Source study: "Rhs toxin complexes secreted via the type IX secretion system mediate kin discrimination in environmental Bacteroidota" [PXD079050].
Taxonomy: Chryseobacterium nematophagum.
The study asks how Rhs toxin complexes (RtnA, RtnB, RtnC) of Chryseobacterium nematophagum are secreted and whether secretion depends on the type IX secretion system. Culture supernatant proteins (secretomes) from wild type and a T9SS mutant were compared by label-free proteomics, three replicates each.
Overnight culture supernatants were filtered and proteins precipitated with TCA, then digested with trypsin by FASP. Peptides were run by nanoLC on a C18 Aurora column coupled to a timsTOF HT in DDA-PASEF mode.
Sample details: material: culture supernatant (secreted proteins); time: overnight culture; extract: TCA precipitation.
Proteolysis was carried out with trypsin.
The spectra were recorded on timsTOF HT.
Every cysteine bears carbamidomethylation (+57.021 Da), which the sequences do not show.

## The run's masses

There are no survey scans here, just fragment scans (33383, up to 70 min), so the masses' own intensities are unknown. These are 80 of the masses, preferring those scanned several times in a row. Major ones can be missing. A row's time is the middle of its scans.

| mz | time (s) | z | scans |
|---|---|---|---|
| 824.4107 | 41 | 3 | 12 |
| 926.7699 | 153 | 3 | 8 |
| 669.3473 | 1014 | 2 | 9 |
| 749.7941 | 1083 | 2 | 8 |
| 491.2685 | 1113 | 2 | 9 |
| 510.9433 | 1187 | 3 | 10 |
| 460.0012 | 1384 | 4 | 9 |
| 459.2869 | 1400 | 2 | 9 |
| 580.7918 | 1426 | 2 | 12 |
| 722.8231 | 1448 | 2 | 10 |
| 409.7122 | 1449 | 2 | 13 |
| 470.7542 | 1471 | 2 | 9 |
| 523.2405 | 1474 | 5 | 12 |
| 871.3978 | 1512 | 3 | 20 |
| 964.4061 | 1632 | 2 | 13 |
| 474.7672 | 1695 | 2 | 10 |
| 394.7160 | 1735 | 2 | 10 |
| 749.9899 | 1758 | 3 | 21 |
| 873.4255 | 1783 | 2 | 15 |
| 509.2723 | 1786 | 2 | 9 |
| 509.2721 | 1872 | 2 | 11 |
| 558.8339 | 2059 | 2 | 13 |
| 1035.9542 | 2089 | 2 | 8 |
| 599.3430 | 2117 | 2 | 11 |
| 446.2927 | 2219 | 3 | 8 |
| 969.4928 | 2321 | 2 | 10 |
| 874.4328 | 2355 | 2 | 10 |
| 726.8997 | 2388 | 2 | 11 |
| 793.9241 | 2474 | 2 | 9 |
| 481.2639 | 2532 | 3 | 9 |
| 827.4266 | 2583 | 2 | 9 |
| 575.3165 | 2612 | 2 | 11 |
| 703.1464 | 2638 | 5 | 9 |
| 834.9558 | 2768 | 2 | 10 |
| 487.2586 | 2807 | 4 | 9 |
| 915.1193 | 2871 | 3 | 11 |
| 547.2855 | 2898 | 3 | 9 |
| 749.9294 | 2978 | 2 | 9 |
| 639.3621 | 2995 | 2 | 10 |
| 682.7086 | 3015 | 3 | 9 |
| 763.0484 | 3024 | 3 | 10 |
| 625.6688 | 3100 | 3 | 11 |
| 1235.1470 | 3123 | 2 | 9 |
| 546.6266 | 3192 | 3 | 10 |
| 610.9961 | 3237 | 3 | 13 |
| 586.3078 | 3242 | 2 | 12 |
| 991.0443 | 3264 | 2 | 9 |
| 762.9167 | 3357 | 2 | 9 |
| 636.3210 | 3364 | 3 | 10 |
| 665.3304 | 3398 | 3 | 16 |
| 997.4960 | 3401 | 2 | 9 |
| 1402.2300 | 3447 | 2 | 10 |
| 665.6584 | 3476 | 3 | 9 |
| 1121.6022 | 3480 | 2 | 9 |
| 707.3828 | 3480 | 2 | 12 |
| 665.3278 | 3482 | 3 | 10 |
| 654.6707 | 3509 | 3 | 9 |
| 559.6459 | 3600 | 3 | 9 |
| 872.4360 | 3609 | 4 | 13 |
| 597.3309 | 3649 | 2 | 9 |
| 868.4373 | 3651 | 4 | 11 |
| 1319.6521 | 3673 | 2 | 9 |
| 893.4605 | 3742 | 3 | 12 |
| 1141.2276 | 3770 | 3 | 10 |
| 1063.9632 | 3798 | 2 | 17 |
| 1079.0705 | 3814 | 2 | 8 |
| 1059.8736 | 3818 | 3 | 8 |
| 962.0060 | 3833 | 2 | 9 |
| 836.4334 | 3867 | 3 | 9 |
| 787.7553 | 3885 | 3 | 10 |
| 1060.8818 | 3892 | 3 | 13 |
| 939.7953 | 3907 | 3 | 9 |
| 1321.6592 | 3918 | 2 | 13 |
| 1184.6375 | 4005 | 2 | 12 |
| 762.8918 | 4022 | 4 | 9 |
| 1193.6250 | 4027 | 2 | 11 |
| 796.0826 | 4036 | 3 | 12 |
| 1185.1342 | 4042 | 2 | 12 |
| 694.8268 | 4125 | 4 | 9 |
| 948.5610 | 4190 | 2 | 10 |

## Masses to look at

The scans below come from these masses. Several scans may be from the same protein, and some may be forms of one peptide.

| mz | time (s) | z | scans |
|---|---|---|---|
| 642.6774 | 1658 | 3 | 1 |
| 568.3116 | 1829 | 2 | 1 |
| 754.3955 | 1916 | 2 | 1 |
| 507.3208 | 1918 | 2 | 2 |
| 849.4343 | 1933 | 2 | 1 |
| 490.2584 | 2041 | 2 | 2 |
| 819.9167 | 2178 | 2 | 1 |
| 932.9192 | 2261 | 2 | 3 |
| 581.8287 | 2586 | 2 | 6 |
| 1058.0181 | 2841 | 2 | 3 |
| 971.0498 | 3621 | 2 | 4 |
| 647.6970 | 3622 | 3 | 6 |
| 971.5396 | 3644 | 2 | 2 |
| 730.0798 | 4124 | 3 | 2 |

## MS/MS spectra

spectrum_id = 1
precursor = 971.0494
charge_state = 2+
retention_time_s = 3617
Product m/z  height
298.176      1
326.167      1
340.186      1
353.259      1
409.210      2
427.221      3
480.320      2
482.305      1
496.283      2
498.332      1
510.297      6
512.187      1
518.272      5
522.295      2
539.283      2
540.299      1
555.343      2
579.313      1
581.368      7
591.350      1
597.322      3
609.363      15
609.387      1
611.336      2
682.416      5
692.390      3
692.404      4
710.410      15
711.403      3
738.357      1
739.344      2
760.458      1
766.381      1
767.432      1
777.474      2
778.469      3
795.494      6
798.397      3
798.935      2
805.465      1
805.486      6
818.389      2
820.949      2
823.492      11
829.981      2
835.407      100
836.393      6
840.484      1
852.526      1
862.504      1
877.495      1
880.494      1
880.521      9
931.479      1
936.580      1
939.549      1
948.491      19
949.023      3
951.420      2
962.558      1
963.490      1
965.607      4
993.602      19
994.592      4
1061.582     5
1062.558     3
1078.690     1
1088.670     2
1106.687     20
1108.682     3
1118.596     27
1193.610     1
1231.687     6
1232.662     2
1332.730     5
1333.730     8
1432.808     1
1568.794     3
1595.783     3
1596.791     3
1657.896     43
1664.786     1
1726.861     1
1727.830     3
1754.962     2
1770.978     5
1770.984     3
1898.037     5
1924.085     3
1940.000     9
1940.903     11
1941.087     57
Peaks accounted for: y(5) at 518.272; y(7) +GY at 738.357; y(8) +P at 835.407; y(9) +I at 948.491; y(10) +L at 1061.582; y(11) +G at 1118.596; y(12) +L at 1231.687; y(13) +T at 1332.730; y(16) +PEV at 1657.896; y(17) +L at 1770.978; b(5) at 510.297; b(6) +V at 609.363; b(7) +T at 710.410; b(8) +L at 823.492; b(9) +G at 880.521; b(10) +L at 993.602; b(11) +I at 1106.687; y(8)-17 at 818.389; y(9)-17 at 931.479; y(10)-18^2 at 522.295; y(16)-17^2 at 820.949; b(6)-18 at 591.350; b(7)-18 at 692.404; b(8)-18 at 805.486; b(9)-18 at 862.504; b(11)-18 at 1088.670; a(6) at 581.368; a(7) at 682.416; a(9) at 852.526; a(10) at 965.607; a(11) at 1078.690; precursor at 1941.087; int. LPE at 340.186; int. PEVT at 427.221; y(13)+i at 1333.730
Top candidate: LGLPEVTLGLIPGYGGTQR (firm, 99%)

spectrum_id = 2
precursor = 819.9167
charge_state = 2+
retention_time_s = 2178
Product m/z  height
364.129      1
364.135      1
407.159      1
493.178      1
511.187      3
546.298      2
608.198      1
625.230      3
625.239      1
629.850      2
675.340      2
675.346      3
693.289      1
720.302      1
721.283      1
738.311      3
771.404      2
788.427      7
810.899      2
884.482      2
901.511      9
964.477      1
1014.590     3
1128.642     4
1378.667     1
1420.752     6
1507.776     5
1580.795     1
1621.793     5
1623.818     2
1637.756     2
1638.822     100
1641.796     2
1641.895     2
Peaks accounted for: y(4) at 546.298; y(5) +E at 675.340; y(6) +L at 788.427; y(7) +L at 901.511; y(8) +I at 1014.590; y(9) +N at 1128.642; y(11) +YE at 1420.752; y(12) +S at 1507.776; b(4) at 511.187; b(5) +N at 625.230; b(6) +I at 738.311; b(8) +LL at 964.477; b(11) +ERE at 1378.667; y(6)-17 at 771.404; y(7)-17 at 884.482; b(3)-18 at 364.135; b(4)-18 at 493.178; b(5)-17 at 608.198; b(6)-18 at 720.302; b(6)-17 at 721.283; precursor-18^2 at 810.899; precursor at 1638.822; int. YEN at 407.159
Top candidate: MSYENILLERENK (firm, 99%)

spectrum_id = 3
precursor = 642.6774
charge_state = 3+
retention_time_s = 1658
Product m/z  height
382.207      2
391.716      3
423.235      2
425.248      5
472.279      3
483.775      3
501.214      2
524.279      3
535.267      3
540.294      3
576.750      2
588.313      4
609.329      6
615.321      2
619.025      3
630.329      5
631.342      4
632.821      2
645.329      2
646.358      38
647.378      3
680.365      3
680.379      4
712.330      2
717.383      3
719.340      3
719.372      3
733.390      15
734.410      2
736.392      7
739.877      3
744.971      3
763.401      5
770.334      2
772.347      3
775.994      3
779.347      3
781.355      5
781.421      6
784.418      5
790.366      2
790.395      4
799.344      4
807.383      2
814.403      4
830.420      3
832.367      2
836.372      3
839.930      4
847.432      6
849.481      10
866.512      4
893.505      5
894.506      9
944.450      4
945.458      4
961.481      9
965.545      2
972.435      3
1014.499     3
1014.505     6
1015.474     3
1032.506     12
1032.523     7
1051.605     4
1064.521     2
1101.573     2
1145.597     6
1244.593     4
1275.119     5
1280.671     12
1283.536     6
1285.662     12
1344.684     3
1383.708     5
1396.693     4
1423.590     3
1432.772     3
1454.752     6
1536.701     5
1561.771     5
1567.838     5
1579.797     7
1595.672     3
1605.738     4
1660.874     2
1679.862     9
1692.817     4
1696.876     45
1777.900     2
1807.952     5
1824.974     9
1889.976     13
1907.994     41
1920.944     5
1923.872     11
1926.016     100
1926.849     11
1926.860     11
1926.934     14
Peaks accounted for: y(6) at 646.358; y(7) +S at 733.390; y(8) +N at 847.432; y(9) +N at 961.481; y(10) +A at 1032.506; y(11) +I at 1145.597; y(13) +HT at 1383.708; y(14) +A at 1454.752; y(15) +L at 1567.838; y(15)^2 at 784.418; y(16) +E at 1696.876; y(17) +K at 1824.974; b(4) at 472.279; b(6) +AH at 680.379; b(7) +T at 781.421; b(8) +I at 894.506; b(9) +A at 965.545; b(10)^2 +N at 540.294; b(12) +NS at 1280.671; b(15) +PMA at 1579.797; b(15)^2 at 790.395; y(8)-17 at 830.420; y(9)-17 at 944.450; y(10)-18 at 1014.505; y(10)-17 at 1015.474; y(12)-17^2 at 615.321; y(14)-17^2 at 719.372; y(16)-17 at 1679.862; y(16)-18^2 at 839.930; y(17)-17 at 1807.952; b(7)-18 at 763.401; b(7)-18^2 at 382.207; b(11)-18^2 at 588.313; b(13)-18^2 at 680.365; b(15)-18 at 1561.771; a(8) at 866.512; precursor at 1926.016; int. LAHT at 423.235; y(9)-17+i at 945.458
Top candidate: TKELAHTIANNSPMAISK (firm, 99%)

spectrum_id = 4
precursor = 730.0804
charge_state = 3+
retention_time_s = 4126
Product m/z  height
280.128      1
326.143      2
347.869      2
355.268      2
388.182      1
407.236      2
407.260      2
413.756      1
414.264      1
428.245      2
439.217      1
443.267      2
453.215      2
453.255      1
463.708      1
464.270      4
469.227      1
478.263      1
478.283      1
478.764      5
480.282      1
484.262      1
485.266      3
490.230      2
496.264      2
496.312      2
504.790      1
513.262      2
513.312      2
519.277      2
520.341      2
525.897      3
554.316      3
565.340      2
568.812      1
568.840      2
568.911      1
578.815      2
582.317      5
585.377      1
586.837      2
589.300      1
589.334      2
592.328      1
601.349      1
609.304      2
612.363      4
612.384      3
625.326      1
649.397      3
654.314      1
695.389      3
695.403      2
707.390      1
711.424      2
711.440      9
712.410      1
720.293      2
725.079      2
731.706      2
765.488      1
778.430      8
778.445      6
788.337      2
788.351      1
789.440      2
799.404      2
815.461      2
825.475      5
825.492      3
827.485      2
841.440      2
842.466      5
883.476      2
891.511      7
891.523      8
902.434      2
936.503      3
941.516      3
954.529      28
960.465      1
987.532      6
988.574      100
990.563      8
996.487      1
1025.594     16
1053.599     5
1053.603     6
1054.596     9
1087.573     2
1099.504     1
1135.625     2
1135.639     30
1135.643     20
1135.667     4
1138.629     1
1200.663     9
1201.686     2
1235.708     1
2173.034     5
Peaks accounted for: y(3) +LFK at 407.260; y(4) +L at 520.341; y(5) +E at 649.397; y(6) +E at 778.430; y(7) +I at 891.523; y(8) +P at 988.574; y(9) +F at 1135.639; b(6) at 612.363; b(7) +V at 711.440; b(8) +N at 825.475; b(9) +E at 954.529; b(10) +V at 1053.599; b(11) +F at 1200.663; b(9)-18 at 936.503; b(11)-17^2 at 592.328; a(10) at 1025.594; int. PIEE at 469.227; int. NEVF at 490.230; int. PIEEL at 582.317
Top candidate: AKEIGLVNEVFPIEELLFK (firm, 99%)

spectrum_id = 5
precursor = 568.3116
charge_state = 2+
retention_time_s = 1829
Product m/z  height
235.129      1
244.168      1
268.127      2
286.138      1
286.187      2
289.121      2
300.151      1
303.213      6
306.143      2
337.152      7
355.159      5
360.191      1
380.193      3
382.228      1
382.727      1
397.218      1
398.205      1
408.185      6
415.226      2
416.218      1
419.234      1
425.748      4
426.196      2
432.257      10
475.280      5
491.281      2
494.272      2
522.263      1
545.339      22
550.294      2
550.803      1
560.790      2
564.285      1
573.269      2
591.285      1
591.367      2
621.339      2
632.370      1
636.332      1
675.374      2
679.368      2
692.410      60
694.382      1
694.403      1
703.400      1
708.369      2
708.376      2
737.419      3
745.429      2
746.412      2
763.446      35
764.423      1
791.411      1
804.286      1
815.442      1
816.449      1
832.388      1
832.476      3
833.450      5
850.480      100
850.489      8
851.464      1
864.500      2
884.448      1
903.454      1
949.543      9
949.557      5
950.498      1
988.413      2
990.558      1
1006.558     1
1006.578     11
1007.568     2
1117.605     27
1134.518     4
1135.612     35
Peaks accounted for: y(2) +KR at 303.213; y(3) +E at 432.257; y(4) +L at 545.339; y(5) +F at 692.410; y(6) +A at 763.446; y(6)^2 at 382.228; y(7) +S at 850.480; y(7)^2 at 425.748; y(8) +V at 949.543; y(8)^2 at 475.280; y(9) +G at 1006.578; b(3) +EGV at 286.138; b(6) +SAF at 591.285; y(2)-17 at 286.187; y(3)-17 at 415.226; y(5)-17 at 675.374; y(6)-18 at 745.429; y(6)-17 at 746.412; y(7)-18 at 832.476; y(7)-17 at 833.450; b(3)-18 at 268.127; b(4)-18 at 355.159; b(5)-18 at 426.196; b(6)-18 at 573.269; precursor at 1135.612; int. SAF at 306.143
Top candidate: EGVSAFLEKR (firm, 99%)

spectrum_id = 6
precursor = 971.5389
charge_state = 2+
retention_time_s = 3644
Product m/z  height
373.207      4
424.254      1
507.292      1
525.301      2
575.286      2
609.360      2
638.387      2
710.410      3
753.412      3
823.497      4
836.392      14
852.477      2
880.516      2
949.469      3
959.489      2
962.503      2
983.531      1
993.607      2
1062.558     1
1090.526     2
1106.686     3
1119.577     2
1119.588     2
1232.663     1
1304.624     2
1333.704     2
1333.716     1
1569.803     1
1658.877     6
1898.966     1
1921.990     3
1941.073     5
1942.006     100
Compared with scan 1, this peptide measures about 0.98 Da heavier. Recurring here: scan 1's b(6), b(7), b(8), b(9), b(10) and b(11). Moved by the same mass: scan 1's y(8) to 836.392, y(9) to 949.469, y(10) to 1062.558, y(11) to 1119.577, y(12) to 1232.663.
Peaks accounted for: y(8) at 836.392; y(9) +I at 949.469; y(10) +L at 1062.558; y(11) +G at 1119.577; y(12) +L at 1232.663; y(13) +T at 1333.716; y(16) +PEV at 1658.877; b(6) at 609.360; b(7) +T at 710.410; b(8) +L at 823.497; b(9) +G at 880.516; b(10) +L at 993.607; b(11) +I at 1106.686
Top candidate: LGLPEVTLGLIPGYGGTQ[+0.9840]R (fair, 80%)

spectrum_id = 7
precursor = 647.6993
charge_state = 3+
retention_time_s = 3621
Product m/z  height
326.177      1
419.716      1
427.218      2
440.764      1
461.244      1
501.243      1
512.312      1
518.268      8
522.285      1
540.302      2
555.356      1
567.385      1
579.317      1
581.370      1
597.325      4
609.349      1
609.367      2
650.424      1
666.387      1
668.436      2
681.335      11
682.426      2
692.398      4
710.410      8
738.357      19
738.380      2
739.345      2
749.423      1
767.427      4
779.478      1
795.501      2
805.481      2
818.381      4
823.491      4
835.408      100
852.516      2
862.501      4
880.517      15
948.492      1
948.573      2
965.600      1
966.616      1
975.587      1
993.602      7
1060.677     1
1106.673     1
The same neutral mass as scan 1, at another charge and at about the same time. Shared peaks include scan 1's b(8), b(9), b(10), b(11), y(5), y(7), y(8) and y(9).
Peaks accounted for: y(4) at 461.244; y(5) +G at 518.268; y(6) +Y at 681.335; y(7) +G at 738.357; y(8) +P at 835.408; y(9) +I at 948.492; b(6) at 609.367; b(7) +T at 710.410; b(8) +L at 823.491; b(9) +G at 880.517; b(10) +L at 993.602; b(11) +I at 1106.673; y(5)-17 at 501.243; y(8)-17 at 818.381; y(10)-18^2 at 522.285; b(7)-18 at 692.398; b(8)-18 at 805.481; b(9)-18 at 862.501; b(10)-18 at 975.587; a(6) at 581.370; a(8) at 795.501; a(9) at 852.516; a(10) at 965.600; int. PEVT at 427.218; int. PEVTL at 540.302; int. PEVTLG at 597.325
Top candidate: LGLPEVTLGLIPGYGGTQR (firm, 99%)

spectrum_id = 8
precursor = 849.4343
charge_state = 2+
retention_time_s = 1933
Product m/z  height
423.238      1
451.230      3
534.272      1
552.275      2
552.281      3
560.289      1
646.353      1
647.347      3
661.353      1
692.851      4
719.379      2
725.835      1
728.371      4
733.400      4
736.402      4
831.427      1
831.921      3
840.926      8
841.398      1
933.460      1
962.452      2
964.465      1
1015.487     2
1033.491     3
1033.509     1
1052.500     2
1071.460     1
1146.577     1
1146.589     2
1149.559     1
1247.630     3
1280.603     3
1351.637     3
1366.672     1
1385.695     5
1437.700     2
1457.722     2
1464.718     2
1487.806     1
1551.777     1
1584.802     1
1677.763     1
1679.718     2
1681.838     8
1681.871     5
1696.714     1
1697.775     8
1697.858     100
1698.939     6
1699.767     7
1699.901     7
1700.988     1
Relative to scan 3, the neutral mass is about 228.16 Da lighter. The peaks in common include that scan's y(6) and y(7). Moved by the same mass: that scan's b(12) to 1052.500 (b(10) here), b(15) to 1351.637 (b(13) here).
Peaks accounted for: y(6) at 646.353; y(7) +S at 733.400; y(9) +NN[+0.9840] at 962.452; y(10) +A at 1033.491; y(11) +I at 1146.577; y(12) +T at 1247.630; y(13)^2 +H at 692.851; y(14)^2 +A at 728.371; b(4) at 451.230; b(5) +T at 552.275; b(7) +IA at 736.402; b(10) +NN[+0.9840]S at 1052.500; b(11) +P at 1149.559; b(12) +M at 1280.603; b(13) +A at 1351.637; b(14) +I at 1464.718; b(15) +S at 1551.777; y(10)-18 at 1015.487; y(13)-18 at 1366.672; y(14)-18 at 1437.700; b(5)-18 at 534.272; b(6)-18 at 647.347; a(4) at 423.238; precursor-17^2 at 840.926; precursor at 1697.858
Top candidate: ELAHTIANN[+0.9840]SPMAISK (tentative, 60%); alternatively ELAHTIAN[+0.9840]NSPMAISK (tentative, 40%)
These differ only in where the modification sits.

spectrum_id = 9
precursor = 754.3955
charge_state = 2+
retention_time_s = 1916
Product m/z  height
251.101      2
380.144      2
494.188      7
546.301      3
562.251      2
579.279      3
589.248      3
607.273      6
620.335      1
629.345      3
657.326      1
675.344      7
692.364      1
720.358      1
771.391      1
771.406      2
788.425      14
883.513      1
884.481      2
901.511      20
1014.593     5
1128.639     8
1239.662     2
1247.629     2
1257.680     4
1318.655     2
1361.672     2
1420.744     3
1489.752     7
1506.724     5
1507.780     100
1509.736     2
Relative to scan 2, this peptide measures about 131.04 Da lighter. The peaks in common include that scan's y(4), y(5), y(6), y(7), y(8), y(9) and y(11). Moved by the same mass: that scan's b(4) to 380.144 (b(3) here), b(5) to 494.188 (b(4) here), b(6) to 607.273 (b(5) here), b(11) to 1247.629 (b(10) here).
Peaks accounted for: y(4) at 546.301; y(5) +E at 675.344; y(6) +L at 788.425; y(7) +L at 901.511; y(8) +I at 1014.593; y(9) +N at 1128.639; y(10) +E at 1257.680; y(10)^2 at 629.345; y(11) +Y at 1420.744; b(2) +SY at 251.101; b(3) +E at 380.144; b(4) +N at 494.188; b(5) +I at 607.273; b(6) +L at 720.358; b(10) at 1247.629; b(11) +N at 1361.672; y(5)-18 at 657.326; y(6)-17 at 771.406; y(7)-17 at 884.481; y(10)-18 at 1239.662; y(10)-18^2 at 620.335; a(5) at 579.279; a(6) at 692.364; precursor at 1507.780
Top candidate: SYENILLERENK (firm, 99%)

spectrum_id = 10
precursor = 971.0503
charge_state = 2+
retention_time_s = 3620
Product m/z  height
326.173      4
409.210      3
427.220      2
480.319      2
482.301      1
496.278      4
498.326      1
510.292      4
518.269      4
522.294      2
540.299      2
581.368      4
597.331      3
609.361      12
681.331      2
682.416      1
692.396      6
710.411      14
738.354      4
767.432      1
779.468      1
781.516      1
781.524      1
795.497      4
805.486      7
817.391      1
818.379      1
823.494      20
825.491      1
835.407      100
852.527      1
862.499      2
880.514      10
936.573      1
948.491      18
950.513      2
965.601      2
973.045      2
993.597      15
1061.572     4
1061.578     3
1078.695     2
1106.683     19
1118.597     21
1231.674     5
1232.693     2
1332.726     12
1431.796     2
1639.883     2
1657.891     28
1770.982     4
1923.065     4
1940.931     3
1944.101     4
The same precursor as scan 1 and at about the same time. Recurring here: scan 1's y(8), y(9), y(10), y(11), y(12), y(13), y(16) and y(17).
Peaks accounted for: y(5) at 518.269; y(6) +Y at 681.331; y(7) +G at 738.354; y(8) +P at 835.407; y(9) +I at 948.491; y(10) +L at 1061.572; y(11) +G at 1118.597; y(12) +L at 1231.674; y(13) +T at 1332.726; y(14) +V at 1431.796; y(16) +PE at 1657.891; y(17) +L at 1770.982; b(5) at 510.292; b(6) +V at 609.361; b(7) +T at 710.411; b(8) +L at 823.494; b(9) +G at 880.514; b(10) +L at 993.597; b(11) +I at 1106.683; y(8)-18 at 817.391; y(8)-17 at 818.379; y(16)-18 at 1639.883; b(7)-18 at 692.396; b(8)-18 at 805.486; b(9)-18 at 862.499; a(5) at 482.301; a(6) at 581.368; a(7) at 682.416; a(8) at 795.497; a(10) at 965.601; a(11) at 1078.695; int. PEV at 326.173; int. PEVT at 427.220
Top candidate: LGLPEVTLGLIPGYGGTQR (firm, 99%)

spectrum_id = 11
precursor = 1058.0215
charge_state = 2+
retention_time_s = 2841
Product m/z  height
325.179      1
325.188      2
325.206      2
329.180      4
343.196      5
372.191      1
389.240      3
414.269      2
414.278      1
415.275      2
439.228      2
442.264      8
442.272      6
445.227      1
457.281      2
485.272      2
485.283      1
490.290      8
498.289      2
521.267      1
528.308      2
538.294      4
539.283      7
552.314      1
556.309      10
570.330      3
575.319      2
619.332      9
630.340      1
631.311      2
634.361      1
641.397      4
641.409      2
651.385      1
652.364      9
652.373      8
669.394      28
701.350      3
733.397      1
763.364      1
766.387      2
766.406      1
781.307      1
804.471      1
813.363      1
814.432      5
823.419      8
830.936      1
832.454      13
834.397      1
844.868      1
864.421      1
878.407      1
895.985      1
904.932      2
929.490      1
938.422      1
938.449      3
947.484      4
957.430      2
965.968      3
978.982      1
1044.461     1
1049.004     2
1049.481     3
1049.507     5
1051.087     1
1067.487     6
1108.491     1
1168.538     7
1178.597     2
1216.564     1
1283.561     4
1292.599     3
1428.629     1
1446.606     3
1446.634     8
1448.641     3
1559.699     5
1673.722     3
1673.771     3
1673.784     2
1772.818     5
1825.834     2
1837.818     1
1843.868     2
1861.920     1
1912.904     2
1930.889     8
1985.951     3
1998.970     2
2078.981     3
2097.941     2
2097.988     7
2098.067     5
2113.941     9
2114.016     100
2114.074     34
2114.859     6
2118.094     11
Peaks accounted for: y(3) +EIK at 389.240; y(4) +T at 490.290; y(5) +E at 619.332; y(6) +F at 766.406; y(7) +G at 823.419; y(8) +D at 938.449; y(9) +E at 1067.487; y(10) +T at 1168.538; y(11) +D at 1283.561; y(12) +Y at 1446.634; y(13) +L at 1559.699; y(14) +N at 1673.771; y(15) +V at 1772.818; y(16) +A at 1843.868; y(17) +S at 1930.889; b(4) at 343.196; b(5) +V at 442.264; b(6) +N at 556.309; b(7) +L at 669.394; b(8) +Y at 832.454; b(9) +D at 947.484; b(12) +TED at 1292.599; y(9)-18 at 1049.481; y(12)-18 at 1428.629; y(15)-17^2 at 878.407; y(16)-18 at 1825.834; y(17)-18 at 1912.904; y(17)-17^2 at 957.430; b(4)-18 at 325.188; b(6)-18 at 538.294; b(6)-17 at 539.283; b(7)-18 at 651.385; b(7)-17 at 652.364; b(8)-18 at 814.432; b(9)-18 at 929.490; b(17)-18 at 1837.818; a(5) at 414.269; a(7) at 641.397; precursor-18^2 at 1049.004; precursor-17^2 at 1049.507; int. SAVN at 372.191
Top candidate: AISAVNLYDTEDGFETEIK (firm, 99%)

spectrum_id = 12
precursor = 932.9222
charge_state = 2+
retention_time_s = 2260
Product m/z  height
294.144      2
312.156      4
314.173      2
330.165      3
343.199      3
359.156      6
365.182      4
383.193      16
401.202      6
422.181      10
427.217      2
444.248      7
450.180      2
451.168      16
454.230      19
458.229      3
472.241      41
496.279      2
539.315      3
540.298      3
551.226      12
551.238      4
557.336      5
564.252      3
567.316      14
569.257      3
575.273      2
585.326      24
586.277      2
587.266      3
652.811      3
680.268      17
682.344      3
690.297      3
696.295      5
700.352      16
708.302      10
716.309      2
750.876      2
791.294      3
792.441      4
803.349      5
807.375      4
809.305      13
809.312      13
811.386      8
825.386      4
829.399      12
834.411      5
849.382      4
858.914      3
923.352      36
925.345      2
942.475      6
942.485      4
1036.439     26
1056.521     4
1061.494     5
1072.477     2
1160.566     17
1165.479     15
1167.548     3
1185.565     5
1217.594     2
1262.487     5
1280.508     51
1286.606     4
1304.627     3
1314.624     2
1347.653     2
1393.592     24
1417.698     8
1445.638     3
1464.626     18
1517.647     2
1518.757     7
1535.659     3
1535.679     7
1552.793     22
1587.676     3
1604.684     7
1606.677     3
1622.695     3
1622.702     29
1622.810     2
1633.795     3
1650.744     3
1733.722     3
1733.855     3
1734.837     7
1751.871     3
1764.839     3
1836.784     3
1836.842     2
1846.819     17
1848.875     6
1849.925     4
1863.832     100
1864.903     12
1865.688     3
Peaks accounted for: y(3) +SCR at 422.181; y(4) +E at 551.226; y(5) +E at 680.268; y(6) +E at 809.312; y(7) +N at 923.352; y(8) +L at 1036.439; y(9) +E at 1165.479; y(10) +D at 1280.508; y(11) +I at 1393.592; y(12) +A at 1464.626; y(13) +A at 1535.659; y(14) +S at 1622.695; b(3) +EIS at 330.165; b(4) +A at 401.202; b(5) +A at 472.241; b(6) +I at 585.326; b(7) +D at 700.352; b(8) +E at 829.399; b(9) +L at 942.475; b(10) +N at 1056.521; b(11) +E at 1185.565; y(6)-18 at 791.294; y(10)-18 at 1262.487; y(13)-18 at 1517.647; y(14)-18 at 1604.684; b(3)-18 at 312.156; b(4)-18 at 383.193; b(5)-18 at 454.230; b(6)-18 at 567.316; b(7)-18 at 682.344; b(8)-18 at 811.386; b(11)-18 at 1167.548; a(5) at 444.248; int. ISAA at 343.199
Top candidate: EISAAIDELNEEESCR (firm, 99%)

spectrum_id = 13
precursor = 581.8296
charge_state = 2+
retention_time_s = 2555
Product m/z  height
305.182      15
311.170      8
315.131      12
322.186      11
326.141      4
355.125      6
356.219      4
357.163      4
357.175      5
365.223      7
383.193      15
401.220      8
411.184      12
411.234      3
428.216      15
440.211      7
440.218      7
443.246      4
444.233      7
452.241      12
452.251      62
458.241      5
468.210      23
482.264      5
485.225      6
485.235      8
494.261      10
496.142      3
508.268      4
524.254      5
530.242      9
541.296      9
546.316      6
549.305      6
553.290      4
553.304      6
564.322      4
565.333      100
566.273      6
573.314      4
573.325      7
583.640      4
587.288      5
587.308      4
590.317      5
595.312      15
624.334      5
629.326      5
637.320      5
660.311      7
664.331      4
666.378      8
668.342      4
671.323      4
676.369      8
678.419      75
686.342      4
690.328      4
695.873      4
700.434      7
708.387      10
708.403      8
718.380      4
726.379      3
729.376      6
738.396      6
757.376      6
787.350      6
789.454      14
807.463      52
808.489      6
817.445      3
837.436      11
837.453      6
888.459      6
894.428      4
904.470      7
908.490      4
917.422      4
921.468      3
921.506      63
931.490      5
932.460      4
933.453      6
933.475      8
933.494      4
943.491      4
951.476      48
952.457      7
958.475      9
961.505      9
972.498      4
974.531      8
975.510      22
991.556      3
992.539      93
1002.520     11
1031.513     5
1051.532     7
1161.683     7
Peaks accounted for: y(3) +SAK at 305.182; y(4) +F at 452.251; y(5) +I at 565.333; y(6) +I at 678.419; y(7) +E at 807.463; y(8) +N at 921.506; y(9) +A at 992.539; b(5) at 485.235; y(7)-18 at 789.454; y(8)-17 at 904.470; y(9)-18 at 974.531; y(9)-17 at 975.510; b(5)-17 at 468.210; precursor-17^2 at 573.314; int. ANE at 315.131; int. EII at 356.219; int. NEI at 357.175; int. LANE at 428.216
Top candidate: GLANEIIFSAK (firm, 99%)

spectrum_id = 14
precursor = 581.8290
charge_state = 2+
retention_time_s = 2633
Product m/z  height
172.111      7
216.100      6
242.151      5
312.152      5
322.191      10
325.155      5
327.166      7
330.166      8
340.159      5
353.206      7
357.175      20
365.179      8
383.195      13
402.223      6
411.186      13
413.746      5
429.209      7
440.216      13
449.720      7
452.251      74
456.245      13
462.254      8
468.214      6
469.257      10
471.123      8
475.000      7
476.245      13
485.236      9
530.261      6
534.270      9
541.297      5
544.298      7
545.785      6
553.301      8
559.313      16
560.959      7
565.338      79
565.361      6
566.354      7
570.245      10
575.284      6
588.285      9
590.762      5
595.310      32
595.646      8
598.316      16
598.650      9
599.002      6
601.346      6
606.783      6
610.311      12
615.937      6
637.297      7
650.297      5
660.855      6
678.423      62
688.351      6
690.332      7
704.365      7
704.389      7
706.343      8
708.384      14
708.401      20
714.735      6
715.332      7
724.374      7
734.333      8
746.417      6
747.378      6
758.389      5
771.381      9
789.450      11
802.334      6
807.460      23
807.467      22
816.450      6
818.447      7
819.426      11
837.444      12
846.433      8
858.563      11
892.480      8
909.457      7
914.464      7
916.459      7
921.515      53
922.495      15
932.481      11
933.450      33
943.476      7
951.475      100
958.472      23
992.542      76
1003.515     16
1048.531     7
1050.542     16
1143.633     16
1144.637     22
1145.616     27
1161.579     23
Same precursor as scan 13. Shared peaks include scan 13's b(5), y(4), y(5), y(6), y(7), y(8) and y(9).
Peaks accounted for: y(4) at 452.251; y(5) +I at 565.338; y(6) +I at 678.423; y(7) +E at 807.460; y(8) +N at 921.515; y(9) +A at 992.542; b(3) +GLA at 242.151; b(5) +NE at 485.236; b(6) +I at 598.316; y(7)-18 at 789.450; b(5)-17 at 468.214; int. NEI at 357.175
Top candidate: GLANEIIFSAK (firm, 99%)

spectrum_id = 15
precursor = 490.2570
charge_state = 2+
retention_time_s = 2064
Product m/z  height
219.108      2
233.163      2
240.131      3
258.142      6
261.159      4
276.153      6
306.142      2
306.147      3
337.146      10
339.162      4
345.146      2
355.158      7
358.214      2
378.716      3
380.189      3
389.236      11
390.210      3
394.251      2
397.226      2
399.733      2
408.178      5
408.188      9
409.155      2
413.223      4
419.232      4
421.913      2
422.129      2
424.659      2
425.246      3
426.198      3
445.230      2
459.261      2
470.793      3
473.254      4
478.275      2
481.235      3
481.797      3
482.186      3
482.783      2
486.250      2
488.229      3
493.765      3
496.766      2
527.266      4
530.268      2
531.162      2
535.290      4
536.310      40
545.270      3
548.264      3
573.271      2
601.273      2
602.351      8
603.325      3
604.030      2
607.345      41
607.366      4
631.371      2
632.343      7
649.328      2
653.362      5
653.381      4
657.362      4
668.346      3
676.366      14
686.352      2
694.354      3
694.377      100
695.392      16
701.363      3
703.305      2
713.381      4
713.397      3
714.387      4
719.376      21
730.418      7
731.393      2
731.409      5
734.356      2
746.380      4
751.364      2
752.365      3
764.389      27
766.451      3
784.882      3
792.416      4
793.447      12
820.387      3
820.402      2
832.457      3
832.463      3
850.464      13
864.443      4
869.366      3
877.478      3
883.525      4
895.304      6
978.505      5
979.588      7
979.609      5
Compared with scan 5, this peptide measures about 156.11 Da lighter. Shifted by that mass: that scan's y(3) to 276.153 (y(2) here), y(4) to 389.236 (y(3) here), y(5) to 536.310 (y(4) here), y(6) to 607.345 (y(5) here), y(7) to 694.377 (y(6) here).
Peaks accounted for: y(2) +EK at 276.153; y(3) +L at 389.236; y(4) +F at 536.310; y(5) +A at 607.345; y(6) +S at 694.377; y(7) +V at 793.447; y(7)^2 at 397.226; y(8) +G at 850.464; y(6)-18 at 676.366; y(8)-18 at 832.457; b(4)-18 at 355.158; b(5)-18 at 426.198; b(6)-18 at 573.271; b(7)-18 at 686.352; a(3) at 258.142; int. FL-28 at 233.163; int. FL at 261.159; int. SAF at 306.147; int. SAFL at 419.232
Top candidate: EGVSAFLEK (firm, 99%)

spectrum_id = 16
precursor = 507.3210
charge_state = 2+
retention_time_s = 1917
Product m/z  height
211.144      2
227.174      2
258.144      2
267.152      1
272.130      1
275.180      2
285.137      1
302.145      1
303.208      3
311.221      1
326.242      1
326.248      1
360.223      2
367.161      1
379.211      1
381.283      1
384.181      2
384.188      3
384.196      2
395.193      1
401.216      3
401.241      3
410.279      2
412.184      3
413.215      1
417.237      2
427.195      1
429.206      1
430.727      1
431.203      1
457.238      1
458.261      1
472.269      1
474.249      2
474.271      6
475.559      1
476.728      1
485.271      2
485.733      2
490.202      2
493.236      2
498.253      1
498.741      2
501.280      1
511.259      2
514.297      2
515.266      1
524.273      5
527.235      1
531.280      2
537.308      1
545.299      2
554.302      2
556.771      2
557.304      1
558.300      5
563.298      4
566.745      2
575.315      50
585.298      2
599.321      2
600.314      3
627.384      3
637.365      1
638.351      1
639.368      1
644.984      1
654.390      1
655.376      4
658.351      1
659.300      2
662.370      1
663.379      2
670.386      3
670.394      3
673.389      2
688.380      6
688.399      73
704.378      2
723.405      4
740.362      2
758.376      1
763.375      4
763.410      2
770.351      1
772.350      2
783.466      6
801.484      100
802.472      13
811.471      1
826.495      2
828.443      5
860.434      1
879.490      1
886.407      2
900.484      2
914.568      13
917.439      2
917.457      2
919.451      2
Peaks accounted for: y(3) +GVK at 303.208; y(5) +GN at 474.271; y(6) +T at 575.315; y(7) +I at 688.399; y(8) +I at 801.484; y(8)^2 at 401.241; y(9) +I at 914.568; b(3) +VII at 326.242; y(5)-17 at 457.238; y(6)-18 at 557.304; y(7)-18 at 670.386; y(8)-18 at 783.466; int. II at 227.174
Top candidate: VIIITGNGVK (firm, 99%)

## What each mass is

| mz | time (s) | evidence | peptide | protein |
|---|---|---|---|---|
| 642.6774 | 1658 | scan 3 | TKELAHTIANNSPMAISK | Enoyl-CoA hydratase (A0A3M7LGB2) |
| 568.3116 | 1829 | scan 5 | EGVSAFLEKR | Enoyl-CoA hydratase (A0A3M7LGB2) |
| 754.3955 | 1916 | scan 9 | SYENILLERENK | Enoyl-CoA hydratase (A0A3M7LGB2) |
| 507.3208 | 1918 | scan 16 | VIIITGNGVK | Enoyl-CoA hydratase (A0A3M7LGB2) |
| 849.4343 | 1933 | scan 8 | ELAHTIANN[+0.9840]SPMAISK (site uncertain) | Enoyl-CoA hydratase (A0A3M7LGB2) |
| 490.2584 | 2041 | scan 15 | EGVSAFLEK | Enoyl-CoA hydratase (A0A3M7LGB2) |
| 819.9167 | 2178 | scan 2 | MSYENILLERENK | Enoyl-CoA hydratase (A0A3M7LGB2) |
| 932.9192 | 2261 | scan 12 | EISAAIDELNEEESCR | Enoyl-CoA hydratase (A0A3M7LGB2) |
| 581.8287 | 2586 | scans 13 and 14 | GLANEIIFSAK | Enoyl-CoA hydratase (A0A3M7LGB2) |
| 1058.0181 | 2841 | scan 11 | AISAVNLYDTEDGFETEIK | Enoyl-CoA hydratase (A0A3M7LGB2) |
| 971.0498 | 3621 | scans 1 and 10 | LGLPEVTLGLIPGYGGTQR | Enoyl-CoA hydratase (A0A3M7LGB2) |
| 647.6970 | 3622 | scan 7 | LGLPEVTLGLIPGYGGTQR | Enoyl-CoA hydratase (A0A3M7LGB2) |
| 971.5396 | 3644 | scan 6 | LGLPEVTLGLIPGYGGTQ[+0.9840]R (uncertain) | Enoyl-CoA hydratase (A0A3M7LGB2), if the peptide is right |
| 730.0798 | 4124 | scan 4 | AKEIGLVNEVFPIEELLFK | Enoyl-CoA hydratase (A0A3M7LGB2) |

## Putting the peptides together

- Scans 1, 2, 3, 4, 5, 7, 8, 9, 10, 11, 12, 13, 14, 15 and 16: 12 peptides of Enoyl-CoA hydratase (D1632_00905, A0A3M7LGB2). These scans cover residues 1-13, 35-60, 131-149, 157-167, 174-229 and 242-251 of its 255 residues. Scan 6 may belong here too.